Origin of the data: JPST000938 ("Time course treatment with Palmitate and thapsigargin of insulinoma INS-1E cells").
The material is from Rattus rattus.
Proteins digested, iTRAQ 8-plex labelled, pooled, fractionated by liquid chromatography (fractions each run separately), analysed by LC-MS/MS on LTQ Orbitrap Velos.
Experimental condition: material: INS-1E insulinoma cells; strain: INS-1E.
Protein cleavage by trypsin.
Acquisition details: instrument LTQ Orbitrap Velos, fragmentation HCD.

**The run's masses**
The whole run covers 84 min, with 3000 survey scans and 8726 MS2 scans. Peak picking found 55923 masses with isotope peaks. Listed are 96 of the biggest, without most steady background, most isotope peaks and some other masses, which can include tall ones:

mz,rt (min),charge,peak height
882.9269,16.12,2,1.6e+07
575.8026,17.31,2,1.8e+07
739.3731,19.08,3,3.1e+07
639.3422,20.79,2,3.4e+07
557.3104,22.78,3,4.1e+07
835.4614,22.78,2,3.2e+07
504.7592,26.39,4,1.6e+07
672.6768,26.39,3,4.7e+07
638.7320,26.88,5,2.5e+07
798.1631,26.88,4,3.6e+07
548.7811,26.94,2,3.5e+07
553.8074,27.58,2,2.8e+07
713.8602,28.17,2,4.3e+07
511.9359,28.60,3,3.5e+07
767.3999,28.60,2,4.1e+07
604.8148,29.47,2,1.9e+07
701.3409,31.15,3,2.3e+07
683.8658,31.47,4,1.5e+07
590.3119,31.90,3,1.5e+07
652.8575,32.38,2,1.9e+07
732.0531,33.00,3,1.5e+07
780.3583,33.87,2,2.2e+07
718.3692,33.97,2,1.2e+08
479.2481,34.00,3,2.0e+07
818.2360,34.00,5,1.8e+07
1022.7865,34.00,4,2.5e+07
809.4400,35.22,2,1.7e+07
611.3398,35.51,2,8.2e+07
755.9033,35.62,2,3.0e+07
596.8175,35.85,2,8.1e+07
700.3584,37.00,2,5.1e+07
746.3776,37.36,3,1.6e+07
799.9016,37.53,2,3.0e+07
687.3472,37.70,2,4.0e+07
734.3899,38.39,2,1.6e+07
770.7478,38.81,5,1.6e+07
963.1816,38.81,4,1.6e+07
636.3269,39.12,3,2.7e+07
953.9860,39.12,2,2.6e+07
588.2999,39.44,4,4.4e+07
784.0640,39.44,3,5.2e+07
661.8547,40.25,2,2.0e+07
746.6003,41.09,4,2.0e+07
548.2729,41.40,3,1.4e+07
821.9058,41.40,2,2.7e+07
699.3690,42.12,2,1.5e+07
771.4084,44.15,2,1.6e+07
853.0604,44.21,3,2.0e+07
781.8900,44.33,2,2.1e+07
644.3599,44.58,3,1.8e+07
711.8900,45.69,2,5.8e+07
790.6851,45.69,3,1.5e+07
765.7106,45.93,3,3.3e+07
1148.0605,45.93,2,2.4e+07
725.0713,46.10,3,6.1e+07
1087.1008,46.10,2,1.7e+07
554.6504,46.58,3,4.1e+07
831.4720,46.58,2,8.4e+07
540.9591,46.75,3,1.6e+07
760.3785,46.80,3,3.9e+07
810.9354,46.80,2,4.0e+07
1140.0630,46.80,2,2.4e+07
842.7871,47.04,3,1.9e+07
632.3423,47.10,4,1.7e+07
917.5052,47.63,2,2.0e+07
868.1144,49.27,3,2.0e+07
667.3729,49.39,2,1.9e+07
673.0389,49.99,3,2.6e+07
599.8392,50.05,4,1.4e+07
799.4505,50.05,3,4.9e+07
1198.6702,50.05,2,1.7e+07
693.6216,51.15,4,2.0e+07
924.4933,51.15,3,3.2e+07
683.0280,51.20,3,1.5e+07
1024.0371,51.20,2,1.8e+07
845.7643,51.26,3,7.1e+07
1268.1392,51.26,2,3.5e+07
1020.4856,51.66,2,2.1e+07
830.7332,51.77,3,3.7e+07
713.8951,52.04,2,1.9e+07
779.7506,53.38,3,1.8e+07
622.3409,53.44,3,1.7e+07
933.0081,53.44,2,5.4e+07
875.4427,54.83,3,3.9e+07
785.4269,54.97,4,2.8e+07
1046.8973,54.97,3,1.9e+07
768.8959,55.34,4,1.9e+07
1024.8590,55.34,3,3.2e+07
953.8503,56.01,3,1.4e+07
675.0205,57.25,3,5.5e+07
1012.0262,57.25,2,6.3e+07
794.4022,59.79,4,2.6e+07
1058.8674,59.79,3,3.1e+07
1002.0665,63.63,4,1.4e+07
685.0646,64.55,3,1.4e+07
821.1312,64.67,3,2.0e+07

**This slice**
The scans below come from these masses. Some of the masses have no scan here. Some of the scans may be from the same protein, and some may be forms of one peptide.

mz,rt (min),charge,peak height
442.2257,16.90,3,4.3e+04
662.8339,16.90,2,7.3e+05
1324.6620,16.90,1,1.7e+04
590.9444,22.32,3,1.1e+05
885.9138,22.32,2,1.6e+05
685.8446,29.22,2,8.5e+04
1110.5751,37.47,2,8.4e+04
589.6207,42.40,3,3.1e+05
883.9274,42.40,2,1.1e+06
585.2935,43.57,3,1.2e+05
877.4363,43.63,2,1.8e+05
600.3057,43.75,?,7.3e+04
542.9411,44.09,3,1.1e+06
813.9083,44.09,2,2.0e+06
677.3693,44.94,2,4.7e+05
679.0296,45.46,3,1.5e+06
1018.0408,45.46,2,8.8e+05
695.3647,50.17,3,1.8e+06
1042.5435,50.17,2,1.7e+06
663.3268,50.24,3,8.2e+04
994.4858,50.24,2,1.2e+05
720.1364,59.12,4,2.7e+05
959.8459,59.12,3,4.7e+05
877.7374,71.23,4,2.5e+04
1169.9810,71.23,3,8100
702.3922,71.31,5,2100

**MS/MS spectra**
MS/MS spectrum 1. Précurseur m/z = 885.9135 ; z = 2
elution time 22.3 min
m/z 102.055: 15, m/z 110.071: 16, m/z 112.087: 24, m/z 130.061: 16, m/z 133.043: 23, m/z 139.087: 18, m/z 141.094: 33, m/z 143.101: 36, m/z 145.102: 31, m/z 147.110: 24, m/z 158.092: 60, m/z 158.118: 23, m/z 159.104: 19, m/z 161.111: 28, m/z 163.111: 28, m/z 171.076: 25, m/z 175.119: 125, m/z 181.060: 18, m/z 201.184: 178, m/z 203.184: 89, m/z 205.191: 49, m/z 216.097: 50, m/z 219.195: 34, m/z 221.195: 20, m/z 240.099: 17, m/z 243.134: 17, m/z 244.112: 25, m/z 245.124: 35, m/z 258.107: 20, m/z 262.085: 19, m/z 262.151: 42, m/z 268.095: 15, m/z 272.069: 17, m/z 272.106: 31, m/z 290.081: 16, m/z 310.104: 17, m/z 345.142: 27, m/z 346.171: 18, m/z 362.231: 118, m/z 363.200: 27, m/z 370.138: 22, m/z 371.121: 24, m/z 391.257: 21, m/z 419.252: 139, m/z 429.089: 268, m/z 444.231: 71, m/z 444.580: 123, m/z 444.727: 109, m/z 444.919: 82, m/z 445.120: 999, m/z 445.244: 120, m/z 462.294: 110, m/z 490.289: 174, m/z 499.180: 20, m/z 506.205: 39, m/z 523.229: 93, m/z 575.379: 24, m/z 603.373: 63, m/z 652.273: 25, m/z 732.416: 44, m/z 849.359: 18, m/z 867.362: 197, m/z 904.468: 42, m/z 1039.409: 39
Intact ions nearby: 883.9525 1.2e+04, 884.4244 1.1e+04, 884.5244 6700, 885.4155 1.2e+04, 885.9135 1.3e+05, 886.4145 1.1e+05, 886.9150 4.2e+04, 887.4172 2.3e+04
Fragment ions: 867.36 y7; 490.29 b3; 419.25 b2; 175.12 y1; 362.23 b1; 462.29 a3; 523.23 y4; 603.37 b4; 158.09 y1-NH3; 732.42 b5; 904.47 b7; 262.15 y2; 1039.41 y9; 506.21 y4-NH3; 245.12 y2-NH3; 363.20 y3; 345.14 SQE internal; 652.27 y5; 112.09 imm R-NH3; 575.38 a4; 133.04 imm C(cam); 391.26 a2; 849.36 y7-H2O; 346.17 y3-NH3; 102.06 imm E
Best match: [iTRAQ8plex]-GGALEGDSQEC[Carbamidomethyl]TSR (99%)
From: HSPB1-associated protein 1 (Hspbap1, Q5BKC6, Rattus norvegicus)

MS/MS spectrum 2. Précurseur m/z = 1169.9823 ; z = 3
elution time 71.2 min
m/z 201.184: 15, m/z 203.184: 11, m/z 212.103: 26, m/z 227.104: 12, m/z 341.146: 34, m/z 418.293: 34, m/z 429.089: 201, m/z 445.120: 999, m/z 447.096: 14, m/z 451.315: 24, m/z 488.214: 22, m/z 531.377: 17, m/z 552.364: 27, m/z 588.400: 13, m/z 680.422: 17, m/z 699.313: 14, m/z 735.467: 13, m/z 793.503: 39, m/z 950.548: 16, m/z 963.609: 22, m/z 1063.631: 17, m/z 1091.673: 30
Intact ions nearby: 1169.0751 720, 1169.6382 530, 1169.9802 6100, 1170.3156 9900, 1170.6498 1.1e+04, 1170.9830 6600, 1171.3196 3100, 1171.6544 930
Fragment ions: 793.50 y4; 418.29 b1; 1091.67 y8; 552.36 y2; 451.32 y1; 963.61 y6; 531.38 b2; 1063.63 b8; 680.42 y3; 950.55 b7; 588.40 b3; 735.47 b4
Best match: [iTRAQ8plex]-LLGFGSALLDNVDPNPENFVGAGIIQTK[iTRAQ8plex] (90%)
From: AP-2 complex subunit alpha (Ap2a1, A0A8I6A4J2, Rattus norvegicus)

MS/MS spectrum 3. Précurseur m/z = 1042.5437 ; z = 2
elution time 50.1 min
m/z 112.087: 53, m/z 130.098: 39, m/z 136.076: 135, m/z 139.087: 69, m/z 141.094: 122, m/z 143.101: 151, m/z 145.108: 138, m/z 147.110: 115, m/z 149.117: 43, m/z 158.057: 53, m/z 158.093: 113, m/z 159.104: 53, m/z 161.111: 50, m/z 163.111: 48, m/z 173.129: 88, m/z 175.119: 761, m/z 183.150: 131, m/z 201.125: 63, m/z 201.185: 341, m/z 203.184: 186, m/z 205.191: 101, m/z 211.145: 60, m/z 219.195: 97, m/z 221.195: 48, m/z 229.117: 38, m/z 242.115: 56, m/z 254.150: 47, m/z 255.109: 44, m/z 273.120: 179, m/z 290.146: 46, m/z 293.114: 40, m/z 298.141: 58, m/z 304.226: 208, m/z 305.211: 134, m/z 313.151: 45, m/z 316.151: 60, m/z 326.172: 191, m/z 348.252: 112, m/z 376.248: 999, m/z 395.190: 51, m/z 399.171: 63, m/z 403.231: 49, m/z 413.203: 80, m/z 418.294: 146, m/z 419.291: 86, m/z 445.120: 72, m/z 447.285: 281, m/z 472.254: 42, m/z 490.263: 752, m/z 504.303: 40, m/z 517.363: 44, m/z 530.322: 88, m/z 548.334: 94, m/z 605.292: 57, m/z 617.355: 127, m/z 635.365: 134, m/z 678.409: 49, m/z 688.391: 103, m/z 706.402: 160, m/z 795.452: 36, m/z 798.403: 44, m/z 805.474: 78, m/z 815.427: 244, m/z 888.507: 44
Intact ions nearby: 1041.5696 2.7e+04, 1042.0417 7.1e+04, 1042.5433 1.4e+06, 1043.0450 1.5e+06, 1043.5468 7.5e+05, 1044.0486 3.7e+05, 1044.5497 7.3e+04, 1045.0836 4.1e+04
Fragment ions: 376.25 b1; 175.12 y1; 490.26 y4; 447.29 b2; 815.43 y7; 326.17 PLD internal; 273.12 y2-NH3; 706.40 b5; 136.08 imm Y; 305.21 tag ion; 635.37 b4; 183.15 PL-CO internal; 617.36 b4-H2O; 158.09 y1-NH3; 348.25 a1; 688.39 b5-H2O; 548.33 b3; 530.32 b3-H2O; 173.13 VT-CO internal; 419.29 a2; 413.20 PLDS internal; 805.47 b6; 201.13 VT internal; 316.15 LDS internal; 211.15 PL internal; 298.14 LDS-H2O internal; 605.29 y5; 112.09 imm R-NH3; 403.23 y3; 678.41 a5; 290.15 y2; 888.51 b7-H2O; 798.40 y7-NH3; 472.25 y4-H2O; 293.11 YE internal; 229.12 LD internal
Best match: [iTRAQ8plex]-AATSAVTAYEPLDSLDR (99%)
From: RNA-binding protein 15 (Rbm15, M0R3Z8, Rattus norvegicus)

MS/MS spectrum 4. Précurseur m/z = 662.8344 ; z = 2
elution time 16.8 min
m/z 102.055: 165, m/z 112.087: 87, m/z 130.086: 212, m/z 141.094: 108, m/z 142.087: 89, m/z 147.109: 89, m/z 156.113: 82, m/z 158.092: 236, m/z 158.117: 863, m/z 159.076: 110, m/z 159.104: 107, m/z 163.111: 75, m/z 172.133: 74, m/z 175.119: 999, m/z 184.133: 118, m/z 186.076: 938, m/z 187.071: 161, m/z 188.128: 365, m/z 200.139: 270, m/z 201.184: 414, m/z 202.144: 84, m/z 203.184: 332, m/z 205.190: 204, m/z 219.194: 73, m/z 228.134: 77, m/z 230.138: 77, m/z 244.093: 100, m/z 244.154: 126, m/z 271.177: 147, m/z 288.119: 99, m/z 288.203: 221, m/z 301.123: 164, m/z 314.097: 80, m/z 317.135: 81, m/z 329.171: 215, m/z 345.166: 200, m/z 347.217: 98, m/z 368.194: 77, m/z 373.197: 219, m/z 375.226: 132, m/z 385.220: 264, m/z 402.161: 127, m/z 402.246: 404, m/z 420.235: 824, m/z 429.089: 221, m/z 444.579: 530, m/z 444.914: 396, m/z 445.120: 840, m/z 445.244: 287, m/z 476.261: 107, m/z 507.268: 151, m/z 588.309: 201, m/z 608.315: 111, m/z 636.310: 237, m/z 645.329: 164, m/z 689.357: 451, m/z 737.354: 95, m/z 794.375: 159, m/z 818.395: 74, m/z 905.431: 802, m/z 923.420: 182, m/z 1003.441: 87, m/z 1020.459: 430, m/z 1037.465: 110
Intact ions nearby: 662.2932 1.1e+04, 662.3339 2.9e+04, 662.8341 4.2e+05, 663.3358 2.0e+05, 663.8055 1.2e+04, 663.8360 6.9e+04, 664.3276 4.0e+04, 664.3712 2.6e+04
Fragment ions: 175.12 y1; 420.24 b1; 905.43 y8; 689.36 y6; 1020.46 b7-NH3; 402.25 y3; 385.22 y3-NH3; 636.31 b3; 158.09 y1-NH3; 288.20 y2; 588.31 y5; 923.42 b6; 102.06 imm E; 794.38 b5; 507.27 b2; 271.18 y2-NH3; 402.16 TGEN internal; 608.32 a3; 1037.47 b7; 288.12 ETG internal; 737.35 b4; 112.09 imm R-NH3; 818.40 y7
Best match: [iTRAQ8plex]-DSETGENIR (99%)
From: Stress-70 protein, mitochondrial (Hspa9, P48721, Rattus norvegicus)

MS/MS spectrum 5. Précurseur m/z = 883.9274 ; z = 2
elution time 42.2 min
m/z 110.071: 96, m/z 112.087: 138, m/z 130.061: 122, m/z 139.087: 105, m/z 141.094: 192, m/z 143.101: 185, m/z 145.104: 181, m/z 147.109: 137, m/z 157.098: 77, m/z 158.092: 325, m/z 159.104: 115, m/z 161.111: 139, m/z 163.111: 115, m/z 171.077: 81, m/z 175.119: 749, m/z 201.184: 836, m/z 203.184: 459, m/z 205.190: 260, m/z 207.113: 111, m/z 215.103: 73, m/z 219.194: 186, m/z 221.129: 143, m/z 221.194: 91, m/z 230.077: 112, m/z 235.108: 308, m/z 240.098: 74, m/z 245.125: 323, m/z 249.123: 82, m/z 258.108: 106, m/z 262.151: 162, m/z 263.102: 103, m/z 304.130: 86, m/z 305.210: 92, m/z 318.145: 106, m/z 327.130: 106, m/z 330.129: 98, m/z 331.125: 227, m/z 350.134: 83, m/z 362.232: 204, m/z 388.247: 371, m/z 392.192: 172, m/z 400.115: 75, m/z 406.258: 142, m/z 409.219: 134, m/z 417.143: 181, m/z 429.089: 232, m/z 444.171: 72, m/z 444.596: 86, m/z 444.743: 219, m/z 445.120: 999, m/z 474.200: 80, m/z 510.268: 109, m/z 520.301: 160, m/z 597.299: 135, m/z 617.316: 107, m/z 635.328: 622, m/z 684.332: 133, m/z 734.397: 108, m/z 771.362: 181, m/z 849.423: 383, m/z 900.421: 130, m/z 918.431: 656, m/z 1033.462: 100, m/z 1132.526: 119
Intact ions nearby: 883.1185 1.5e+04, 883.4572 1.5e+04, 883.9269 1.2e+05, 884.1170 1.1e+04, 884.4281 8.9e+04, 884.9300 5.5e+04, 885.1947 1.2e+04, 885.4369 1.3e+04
Fragment ions: 175.12 y1; 918.43 y8; 635.33 b3; 849.42 b5; 158.09 y1-NH3; 245.13 y2-NH3; 771.36 y7; 392.19 y3-NH3; 262.15 y2; 520.30 b2; 406.26 b1; 112.09 imm R-NH3; 597.30 y5; 409.22 y3; 684.33 y6; 900.42 y8-H2O; 1132.53 y10; 510.27 y4; 734.40 b4; 617.32 b3-H2O; 1033.46 y9; 330.13 DVD internal; 305.21 tag ion; 350.13 DFS internal; 444.17 NDVD internal
Best match: [iTRAQ8plex]-TNDVDFSSSTFSR (99%)
From: Zinc finger MYM-type containing 2 (Zmym2, A0ABK0L8Q0, Rattus norvegicus)

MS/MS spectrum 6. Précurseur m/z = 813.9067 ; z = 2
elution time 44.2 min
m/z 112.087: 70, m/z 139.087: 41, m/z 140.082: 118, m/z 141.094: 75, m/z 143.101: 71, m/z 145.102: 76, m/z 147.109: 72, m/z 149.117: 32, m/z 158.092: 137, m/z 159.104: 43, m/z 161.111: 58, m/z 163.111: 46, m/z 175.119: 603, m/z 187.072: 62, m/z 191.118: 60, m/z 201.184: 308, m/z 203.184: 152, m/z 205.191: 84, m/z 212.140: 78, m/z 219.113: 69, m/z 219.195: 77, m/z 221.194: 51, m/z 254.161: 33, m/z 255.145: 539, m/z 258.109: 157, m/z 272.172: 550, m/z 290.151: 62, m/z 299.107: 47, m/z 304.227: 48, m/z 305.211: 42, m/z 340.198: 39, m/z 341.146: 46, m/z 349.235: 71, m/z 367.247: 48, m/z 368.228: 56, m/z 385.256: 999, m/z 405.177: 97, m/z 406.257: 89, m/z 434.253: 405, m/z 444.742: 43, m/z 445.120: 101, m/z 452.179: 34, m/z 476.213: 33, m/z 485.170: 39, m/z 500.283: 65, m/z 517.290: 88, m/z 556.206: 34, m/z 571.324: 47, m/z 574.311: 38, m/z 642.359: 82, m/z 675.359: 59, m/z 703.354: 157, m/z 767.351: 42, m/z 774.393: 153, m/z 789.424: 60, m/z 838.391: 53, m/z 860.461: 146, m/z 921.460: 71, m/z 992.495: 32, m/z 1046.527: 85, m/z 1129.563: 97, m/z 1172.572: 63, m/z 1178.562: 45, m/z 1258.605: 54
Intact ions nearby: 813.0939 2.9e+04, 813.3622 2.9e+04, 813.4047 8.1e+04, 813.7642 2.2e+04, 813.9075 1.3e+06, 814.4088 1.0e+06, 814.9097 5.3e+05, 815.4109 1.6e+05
Fragment ions: 385.26 y3; 175.12 y1; 272.17 y2; 255.15 y2-NH3; 434.25 b1; 258.11 GEA internal; 703.35 b4-CH4SO; 774.39 b5-CH4SO; 860.46 y8; 158.09 y1-NH3; 1129.56 y11-CH4SO; 405.18 GEAF internal; 406.26 a1; 517.29 b2-CH4SO; 1046.53 y10; 642.36 y6; 921.46 b6-CH4SO; 112.09 imm R-NH3; 219.11 AF internal; 500.28 y4; 290.15 AFA internal; 187.07 GE internal; 191.12 AF-CO internal; 789.42 y7; 368.23 y3-NH3; 838.39 b5; 367.25 y3-H2O; 571.32 y5; 1178.56 b9-CH4SO; 767.35 b4; 305.21 tag ion; 574.31 b3-CH4SO; 254.16 y2-H2O; 992.50 b7-CH4SO
Best match: [iTRAQ8plex]-EM[Oxidation]GEAFAADIPR (99%)
From: AP-2 complex subunit alpha (Ap2a1, A0A8I6A4J2, Rattus norvegicus)

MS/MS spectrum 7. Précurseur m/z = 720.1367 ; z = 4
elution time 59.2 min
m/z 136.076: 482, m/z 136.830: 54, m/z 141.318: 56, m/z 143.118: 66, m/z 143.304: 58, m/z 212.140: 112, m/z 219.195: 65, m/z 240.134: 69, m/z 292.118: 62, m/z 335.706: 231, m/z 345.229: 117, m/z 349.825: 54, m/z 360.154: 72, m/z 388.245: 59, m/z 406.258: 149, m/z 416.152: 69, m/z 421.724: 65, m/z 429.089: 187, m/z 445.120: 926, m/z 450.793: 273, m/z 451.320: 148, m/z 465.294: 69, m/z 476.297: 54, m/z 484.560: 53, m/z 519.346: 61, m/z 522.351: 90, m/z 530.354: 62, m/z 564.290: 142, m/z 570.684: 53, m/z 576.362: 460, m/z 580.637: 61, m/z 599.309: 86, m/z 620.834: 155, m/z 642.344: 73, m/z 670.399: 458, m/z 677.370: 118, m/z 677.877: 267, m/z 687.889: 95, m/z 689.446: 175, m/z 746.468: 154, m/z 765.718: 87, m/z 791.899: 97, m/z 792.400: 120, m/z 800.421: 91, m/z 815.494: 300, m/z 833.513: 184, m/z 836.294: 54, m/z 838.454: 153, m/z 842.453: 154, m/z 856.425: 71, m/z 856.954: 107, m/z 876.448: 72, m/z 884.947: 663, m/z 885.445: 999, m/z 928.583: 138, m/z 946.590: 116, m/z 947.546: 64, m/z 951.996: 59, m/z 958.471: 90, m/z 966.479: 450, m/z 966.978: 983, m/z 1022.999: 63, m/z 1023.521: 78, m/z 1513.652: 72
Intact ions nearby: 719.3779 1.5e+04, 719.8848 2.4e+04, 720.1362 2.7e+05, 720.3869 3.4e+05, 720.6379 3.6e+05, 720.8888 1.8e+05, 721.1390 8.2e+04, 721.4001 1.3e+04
Fragment ions: 885.45 y16++ isotope; 966.98 y17++ isotope; 884.95 y16++; 136.08 imm Y; 576.36 b3; 670.40 y5; 966.48 y17++; 815.49 b6-H2O; 335.71 y5++; 833.51 b6; 689.45 b4; 620.83 y11++; 842.45 y7; 746.47 b5; 406.26 b1; 564.29 y10++; 928.58 b7-H2O; 792.40 y14++ isotope; 677.37 y12++; 946.59 b7; 791.90 y14++; 876.45 y16-NH3++; 856.43 y15++; 421.72 y7++; 1023.00 y18++; 519.35 b2
Best match: [iTRAQ8plex]-TLGLGSLYGENDLLGLDGDPLRER (99%)
From: Rho guanine nucleotide exchange factor 11 (Arhgef11, Q9ES67, Rattus norvegicus)

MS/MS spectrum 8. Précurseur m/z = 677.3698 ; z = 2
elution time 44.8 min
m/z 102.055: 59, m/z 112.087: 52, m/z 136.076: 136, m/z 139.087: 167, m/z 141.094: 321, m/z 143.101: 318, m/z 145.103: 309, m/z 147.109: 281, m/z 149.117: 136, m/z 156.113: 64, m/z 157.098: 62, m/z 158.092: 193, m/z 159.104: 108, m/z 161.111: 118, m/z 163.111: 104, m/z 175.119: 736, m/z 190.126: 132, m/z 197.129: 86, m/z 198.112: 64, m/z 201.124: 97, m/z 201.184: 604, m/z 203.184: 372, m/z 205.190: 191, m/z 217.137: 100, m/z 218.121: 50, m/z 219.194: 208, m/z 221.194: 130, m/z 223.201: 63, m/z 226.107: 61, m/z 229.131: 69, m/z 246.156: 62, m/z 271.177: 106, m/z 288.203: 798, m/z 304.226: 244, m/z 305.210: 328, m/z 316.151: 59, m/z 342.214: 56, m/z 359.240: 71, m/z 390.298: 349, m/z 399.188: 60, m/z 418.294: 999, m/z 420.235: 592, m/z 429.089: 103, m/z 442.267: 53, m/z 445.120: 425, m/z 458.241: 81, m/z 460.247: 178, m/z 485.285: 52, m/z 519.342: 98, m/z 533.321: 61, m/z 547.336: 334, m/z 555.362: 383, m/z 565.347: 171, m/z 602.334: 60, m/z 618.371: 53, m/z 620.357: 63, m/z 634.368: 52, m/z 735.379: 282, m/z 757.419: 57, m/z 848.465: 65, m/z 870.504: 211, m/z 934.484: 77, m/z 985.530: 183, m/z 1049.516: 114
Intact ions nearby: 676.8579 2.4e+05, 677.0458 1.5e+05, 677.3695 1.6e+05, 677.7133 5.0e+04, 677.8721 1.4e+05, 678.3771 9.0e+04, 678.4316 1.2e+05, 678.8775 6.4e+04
Fragment ions: 175.12 y1; 420.24 b1; 555.36 y5-CH4SO; 305.21 tag ion; 735.38 b4; 870.50 y8-CH4SO; 158.09 y1-NH3; 934.48 y8; 359.24 y3; 229.13 y2-NH3; 848.47 b5; 620.36 b3; 246.16 y2; 533.32 b2; 602.33 b3-H2O; 757.42 y7-CH4SO; 342.21 y3-NH3; 112.09 imm R-NH3
Best match: [iTRAQ8plex]-DISDLM[Oxidation]LAR (99%)
From: a variant or close relative of Rho guanine nucleotide exchange factor 11 (Arhgef11, Q9ES67, Rattus norvegicus)

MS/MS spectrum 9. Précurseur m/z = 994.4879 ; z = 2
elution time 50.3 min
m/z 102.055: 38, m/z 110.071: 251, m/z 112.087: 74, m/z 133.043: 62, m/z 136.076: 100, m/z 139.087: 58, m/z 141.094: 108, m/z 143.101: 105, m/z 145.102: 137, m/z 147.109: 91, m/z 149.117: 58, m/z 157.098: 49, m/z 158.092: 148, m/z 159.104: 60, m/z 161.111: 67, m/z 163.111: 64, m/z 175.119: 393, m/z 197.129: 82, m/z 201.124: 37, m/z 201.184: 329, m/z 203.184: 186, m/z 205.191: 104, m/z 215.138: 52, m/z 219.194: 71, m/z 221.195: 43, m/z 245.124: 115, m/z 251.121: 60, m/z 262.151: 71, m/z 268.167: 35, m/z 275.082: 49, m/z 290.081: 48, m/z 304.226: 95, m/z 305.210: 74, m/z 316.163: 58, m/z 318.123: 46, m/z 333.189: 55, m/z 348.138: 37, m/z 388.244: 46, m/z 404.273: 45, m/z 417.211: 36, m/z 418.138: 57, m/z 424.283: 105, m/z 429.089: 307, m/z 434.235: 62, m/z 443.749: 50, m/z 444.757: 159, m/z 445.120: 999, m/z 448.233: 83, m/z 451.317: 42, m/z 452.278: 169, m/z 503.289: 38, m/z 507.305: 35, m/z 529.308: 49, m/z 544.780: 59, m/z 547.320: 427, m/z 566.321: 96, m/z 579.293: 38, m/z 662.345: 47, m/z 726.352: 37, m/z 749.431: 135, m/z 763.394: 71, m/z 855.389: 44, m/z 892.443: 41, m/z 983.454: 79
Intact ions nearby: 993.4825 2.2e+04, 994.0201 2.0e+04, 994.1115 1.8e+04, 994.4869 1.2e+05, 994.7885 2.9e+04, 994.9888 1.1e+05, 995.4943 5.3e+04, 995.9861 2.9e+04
Fragment ions: 547.32 y5; 175.12 y1; 452.28 b1; 158.09 y1-NH3; 245.12 y2-NH3; 424.28 a1; 566.32 b2; 983.45 b5; 305.21 tag ion; 112.09 imm R-NH3; 262.15 y2; 763.39 y7; 133.04 imm C(cam); 434.24 y4; 316.16 y3-NH3; 418.14 C[Carbamidomethyl]EQ internal; 333.19 y3; 529.31 y5-H2O; 662.35 y6; 855.39 b4; 892.44 y8; 102.06 imm E; 726.35 b3; 417.21 y4-NH3
Best match: [iTRAQ8plex]-FNC[Carbamidomethyl]EQLETDLTASR (99%)
From: Golgin B1 (Golgb1, G3V6A8, Rattus norvegicus)

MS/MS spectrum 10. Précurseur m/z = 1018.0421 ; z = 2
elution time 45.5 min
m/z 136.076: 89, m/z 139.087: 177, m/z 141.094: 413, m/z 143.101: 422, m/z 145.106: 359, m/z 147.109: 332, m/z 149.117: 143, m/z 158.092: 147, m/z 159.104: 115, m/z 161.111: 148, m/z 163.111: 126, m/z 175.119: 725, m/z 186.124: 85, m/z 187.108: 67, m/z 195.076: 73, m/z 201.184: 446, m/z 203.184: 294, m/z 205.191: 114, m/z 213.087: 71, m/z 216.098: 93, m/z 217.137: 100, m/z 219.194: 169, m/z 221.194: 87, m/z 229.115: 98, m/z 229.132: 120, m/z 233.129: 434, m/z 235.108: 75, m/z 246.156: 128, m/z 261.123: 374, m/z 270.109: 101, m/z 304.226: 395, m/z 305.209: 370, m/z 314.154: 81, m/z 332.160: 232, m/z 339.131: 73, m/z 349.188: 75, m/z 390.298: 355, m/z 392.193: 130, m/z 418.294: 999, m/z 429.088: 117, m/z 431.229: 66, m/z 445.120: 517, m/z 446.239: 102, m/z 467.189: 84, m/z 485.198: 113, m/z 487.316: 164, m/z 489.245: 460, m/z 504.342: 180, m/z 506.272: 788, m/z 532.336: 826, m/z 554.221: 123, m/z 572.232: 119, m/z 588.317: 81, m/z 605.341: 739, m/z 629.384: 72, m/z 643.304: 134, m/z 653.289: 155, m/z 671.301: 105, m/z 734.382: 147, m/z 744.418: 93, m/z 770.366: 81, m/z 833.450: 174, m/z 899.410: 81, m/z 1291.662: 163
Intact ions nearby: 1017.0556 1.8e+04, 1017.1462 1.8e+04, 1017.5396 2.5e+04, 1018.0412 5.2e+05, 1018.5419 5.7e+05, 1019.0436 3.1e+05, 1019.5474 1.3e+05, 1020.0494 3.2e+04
Fragment ions: 418.29 b1; 532.34 b2; 506.27 y4; 605.34 y5; 175.12 y1; 489.25 y4-NH3; 233.13 PY-CO internal; 261.12 PY internal; 305.21 tag ion; 390.30 a1; 332.16 PYA internal; 504.34 a2; 833.45 y7; 1291.66 y12; 158.09 y1-NH3; 734.38 y6; 392.19 y3-NH3; 246.16 y2; 229.13 y2-NH3; 572.23 PDGSQS internal; 485.20 PDGSQ internal; 270.11 PDG internal; 229.12 VE internal; 216.10 SQ internal; 744.42 b4; 136.08 imm Y; 588.32 y5-NH3; 235.11 YA internal; 213.09 PD internal; 187.11 SV internal; 431.23 VPYA internal
Best match: [iTRAQ8plex]-INPDGSQSVVEVPYAR (99%)
From: Canopy FGF signaling regulator 2 (Cnpy2, F7F9V5, Rattus norvegicus)

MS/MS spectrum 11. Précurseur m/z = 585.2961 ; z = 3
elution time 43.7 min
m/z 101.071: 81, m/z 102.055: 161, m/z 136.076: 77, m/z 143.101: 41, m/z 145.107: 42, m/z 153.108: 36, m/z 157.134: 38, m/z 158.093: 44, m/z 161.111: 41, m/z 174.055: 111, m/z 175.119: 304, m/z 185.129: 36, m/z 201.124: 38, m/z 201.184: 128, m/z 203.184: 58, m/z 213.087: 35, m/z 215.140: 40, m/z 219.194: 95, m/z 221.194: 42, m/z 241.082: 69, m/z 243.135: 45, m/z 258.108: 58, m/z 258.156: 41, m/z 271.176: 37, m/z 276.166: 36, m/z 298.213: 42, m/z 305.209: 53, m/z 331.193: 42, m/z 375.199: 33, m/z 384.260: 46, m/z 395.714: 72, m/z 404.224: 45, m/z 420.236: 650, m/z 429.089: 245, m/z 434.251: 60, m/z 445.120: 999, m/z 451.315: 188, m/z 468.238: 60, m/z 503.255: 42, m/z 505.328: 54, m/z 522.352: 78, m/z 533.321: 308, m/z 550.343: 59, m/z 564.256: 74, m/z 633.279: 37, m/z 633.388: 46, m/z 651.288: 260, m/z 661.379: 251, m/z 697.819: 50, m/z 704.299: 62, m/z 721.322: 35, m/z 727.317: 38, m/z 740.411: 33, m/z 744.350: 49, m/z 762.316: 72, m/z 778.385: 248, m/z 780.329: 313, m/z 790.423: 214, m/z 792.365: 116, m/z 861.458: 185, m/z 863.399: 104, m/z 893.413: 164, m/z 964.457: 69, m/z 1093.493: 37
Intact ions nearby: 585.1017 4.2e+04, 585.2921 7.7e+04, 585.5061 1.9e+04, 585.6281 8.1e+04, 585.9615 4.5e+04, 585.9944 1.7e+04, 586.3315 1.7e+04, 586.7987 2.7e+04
Fragment ions: 420.24 b1; 780.33 y6; 533.32 b2; 175.12 y1; 651.29 y5; 661.38 b3; 790.42 b4; 861.46 b5; 893.41 y7; 102.06 imm E; 101.07 imm Q; 564.26 y4; 762.32 y6-H2O; 964.46 y8; 258.11 QE internal; 505.33 a2; 305.21 tag ion; 633.39 a3; 243.14 LE internal; 404.22 y3; 158.09 y1-NH3; 258.16 y2-H2O; 215.14 LE-CO internal; 157.13 AL-CO internal; 1093.49 y9; 633.28 y5-H2O; 276.17 y2; 185.13 AL internal
Best match: [iTRAQ8plex]-DIQEALESC[Carbamidomethyl]QTR (99%)
From: Transmembrane and coiled-coil domain family 3 (Tmcc3, A0ABK0LNJ4, Rattus norvegicus)

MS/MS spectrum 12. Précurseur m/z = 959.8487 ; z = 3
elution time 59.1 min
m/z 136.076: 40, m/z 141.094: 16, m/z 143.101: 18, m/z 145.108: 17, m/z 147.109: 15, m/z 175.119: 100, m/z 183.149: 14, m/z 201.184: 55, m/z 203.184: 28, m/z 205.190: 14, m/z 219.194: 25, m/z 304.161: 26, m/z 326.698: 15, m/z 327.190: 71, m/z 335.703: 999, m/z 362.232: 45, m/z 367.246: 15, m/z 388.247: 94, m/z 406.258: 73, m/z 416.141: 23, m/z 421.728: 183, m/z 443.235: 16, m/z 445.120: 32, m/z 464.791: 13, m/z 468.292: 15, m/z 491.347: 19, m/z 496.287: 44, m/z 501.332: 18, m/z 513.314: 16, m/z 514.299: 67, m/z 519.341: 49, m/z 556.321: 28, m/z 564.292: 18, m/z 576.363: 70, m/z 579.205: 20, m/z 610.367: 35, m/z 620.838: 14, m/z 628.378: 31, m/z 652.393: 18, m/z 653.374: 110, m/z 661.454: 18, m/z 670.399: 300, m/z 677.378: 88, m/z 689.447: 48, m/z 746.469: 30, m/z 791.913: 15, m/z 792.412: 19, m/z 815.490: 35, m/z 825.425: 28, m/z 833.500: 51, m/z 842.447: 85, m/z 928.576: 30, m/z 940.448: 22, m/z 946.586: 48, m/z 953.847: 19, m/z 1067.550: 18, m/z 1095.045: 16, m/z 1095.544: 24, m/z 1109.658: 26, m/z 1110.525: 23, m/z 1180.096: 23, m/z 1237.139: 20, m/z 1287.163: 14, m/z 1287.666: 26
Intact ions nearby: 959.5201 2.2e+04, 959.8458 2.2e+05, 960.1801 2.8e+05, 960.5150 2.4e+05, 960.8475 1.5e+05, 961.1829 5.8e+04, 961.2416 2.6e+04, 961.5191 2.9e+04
Same neutral mass as scan 7, in a different charge state and at about the same time. Shared peaks include scan 7's y5, y5++, y7, y7++, y10++, y11++, y12++ and y14++.
Fragment ions: 335.70 y5++; 670.40 y5; 421.73 y7++; 653.37 y5-NH3; 175.12 y1; 677.38 y12++; 842.45 y7; 406.26 b1; 327.19 y5-NH3++; 576.36 b3; 833.50 b6; 519.34 b2; 946.59 b7; 689.45 b4; 496.29 PLRE internal; 136.08 imm Y; 815.49 b6-H2O; 928.58 b7-H2O; 746.47 b5; 556.32 y4-NH3; 825.43 y7-NH3; 1109.66 b8; 304.16 y2; 1095.54 y20++ isotope; 416.14 GEND internal; 1180.10 y22++; 940.45 y8-NH3; 953.85 precursor-H2O+++; 792.41 y14++ isotope; 491.35 a2; 661.45 a4; 652.39 y5-H2O; 564.29 y10++; 501.33 b2-H2O; 443.24 y3-NH3; 1095.05 y20++; 367.25 PLR internal; 326.70 y5-H2O++; 791.91 y14++; 620.84 y11++
Best match: [iTRAQ8plex]-TLGLGSLYGENDLLGLDGDPLRER (99%)
From: Rho guanine nucleotide exchange factor 11 (Arhgef11, Q9ES67, Rattus norvegicus)

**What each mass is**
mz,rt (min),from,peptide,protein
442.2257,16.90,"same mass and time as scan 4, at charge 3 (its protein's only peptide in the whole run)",[iTRAQ8plex]-DSETGENIR,Hspa9 (rests on one peptide)
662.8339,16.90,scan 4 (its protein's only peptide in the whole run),[iTRAQ8plex]-DSETGENIR,Hspa9 (rests on one peptide)
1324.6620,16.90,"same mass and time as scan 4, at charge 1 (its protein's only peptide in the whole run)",[iTRAQ8plex]-DSETGENIR,Hspa9 (rests on one peptide)
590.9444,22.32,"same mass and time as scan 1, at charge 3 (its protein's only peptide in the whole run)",[iTRAQ8plex]-GGALEGDSQEC[Carbamidomethyl]TSR,Hspbap1 (rests on one peptide)
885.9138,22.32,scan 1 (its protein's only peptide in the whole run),[iTRAQ8plex]-GGALEGDSQEC[Carbamidomethyl]TSR,Hspbap1 (rests on one peptide)
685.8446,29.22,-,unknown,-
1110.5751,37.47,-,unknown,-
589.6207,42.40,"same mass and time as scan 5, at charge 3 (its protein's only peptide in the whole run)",[iTRAQ8plex]-TNDVDFSSSTFSR,Zmym2 (rests on one peptide)
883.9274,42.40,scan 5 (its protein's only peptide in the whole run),[iTRAQ8plex]-TNDVDFSSSTFSR,Zmym2 (rests on one peptide)
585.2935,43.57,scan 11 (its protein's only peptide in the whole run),[iTRAQ8plex]-DIQEALESC[Carbamidomethyl]QTR,Tmcc3 (rests on one peptide)
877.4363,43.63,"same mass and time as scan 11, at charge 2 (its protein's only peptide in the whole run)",[iTRAQ8plex]-DIQEALESC[Carbamidomethyl]QTR,Tmcc3 (rests on one peptide)
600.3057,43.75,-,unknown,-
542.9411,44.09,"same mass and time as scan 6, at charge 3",[iTRAQ8plex]-EM[Oxidation]GEAFAADIPR,Ap2a1
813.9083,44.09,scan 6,[iTRAQ8plex]-EM[Oxidation]GEAFAADIPR,Ap2a1
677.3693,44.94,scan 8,[iTRAQ8plex]-DISDLM[Oxidation]LAR,a variant or close relative of Arhgef11
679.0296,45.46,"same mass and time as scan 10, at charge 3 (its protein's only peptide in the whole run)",[iTRAQ8plex]-INPDGSQSVVEVPYAR,Cnpy2 (rests on one peptide)
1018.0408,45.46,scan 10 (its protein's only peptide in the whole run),[iTRAQ8plex]-INPDGSQSVVEVPYAR,Cnpy2 (rests on one peptide)
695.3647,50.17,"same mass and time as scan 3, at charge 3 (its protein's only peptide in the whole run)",[iTRAQ8plex]-AATSAVTAYEPLDSLDR,Rbm15 (rests on one peptide)
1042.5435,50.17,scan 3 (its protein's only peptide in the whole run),[iTRAQ8plex]-AATSAVTAYEPLDSLDR,Rbm15 (rests on one peptide)
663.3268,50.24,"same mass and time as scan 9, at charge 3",[iTRAQ8plex]-FNC[Carbamidomethyl]EQLETDLTASR,Golgb1
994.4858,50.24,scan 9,[iTRAQ8plex]-FNC[Carbamidomethyl]EQLETDLTASR,Golgb1
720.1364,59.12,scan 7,[iTRAQ8plex]-TLGLGSLYGENDLLGLDGDPLRER,Arhgef11
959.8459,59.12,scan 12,[iTRAQ8plex]-TLGLGSLYGENDLLGLDGDPLRER,Arhgef11
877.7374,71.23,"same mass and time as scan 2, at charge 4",[iTRAQ8plex]-LLGFGSALLDNVDPNPENFVGAGIIQTK[iTRAQ8plex],Ap2a1
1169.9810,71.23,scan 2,[iTRAQ8plex]-LLGFGSALLDNVDPNPENFVGAGIIQTK[iTRAQ8plex],Ap2a1
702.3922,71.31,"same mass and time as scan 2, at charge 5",[iTRAQ8plex]-LLGFGSALLDNVDPNPENFVGAGIIQTK[iTRAQ8plex],Ap2a1

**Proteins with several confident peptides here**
- Scans 2 and 6: 2 peptides of AP-2 complex subunit alpha (Ap2a1, A0A8I6A4J2, Rattus norvegicus). These scans cover residues 177-188 and 948-975 of its 1017 residues.
- Scans 7, 8 and 12: 2 peptides of Rho guanine nucleotide exchange factor 11 (Arhgef11, Q9ES67, Rattus norvegicus) or of its close relatives.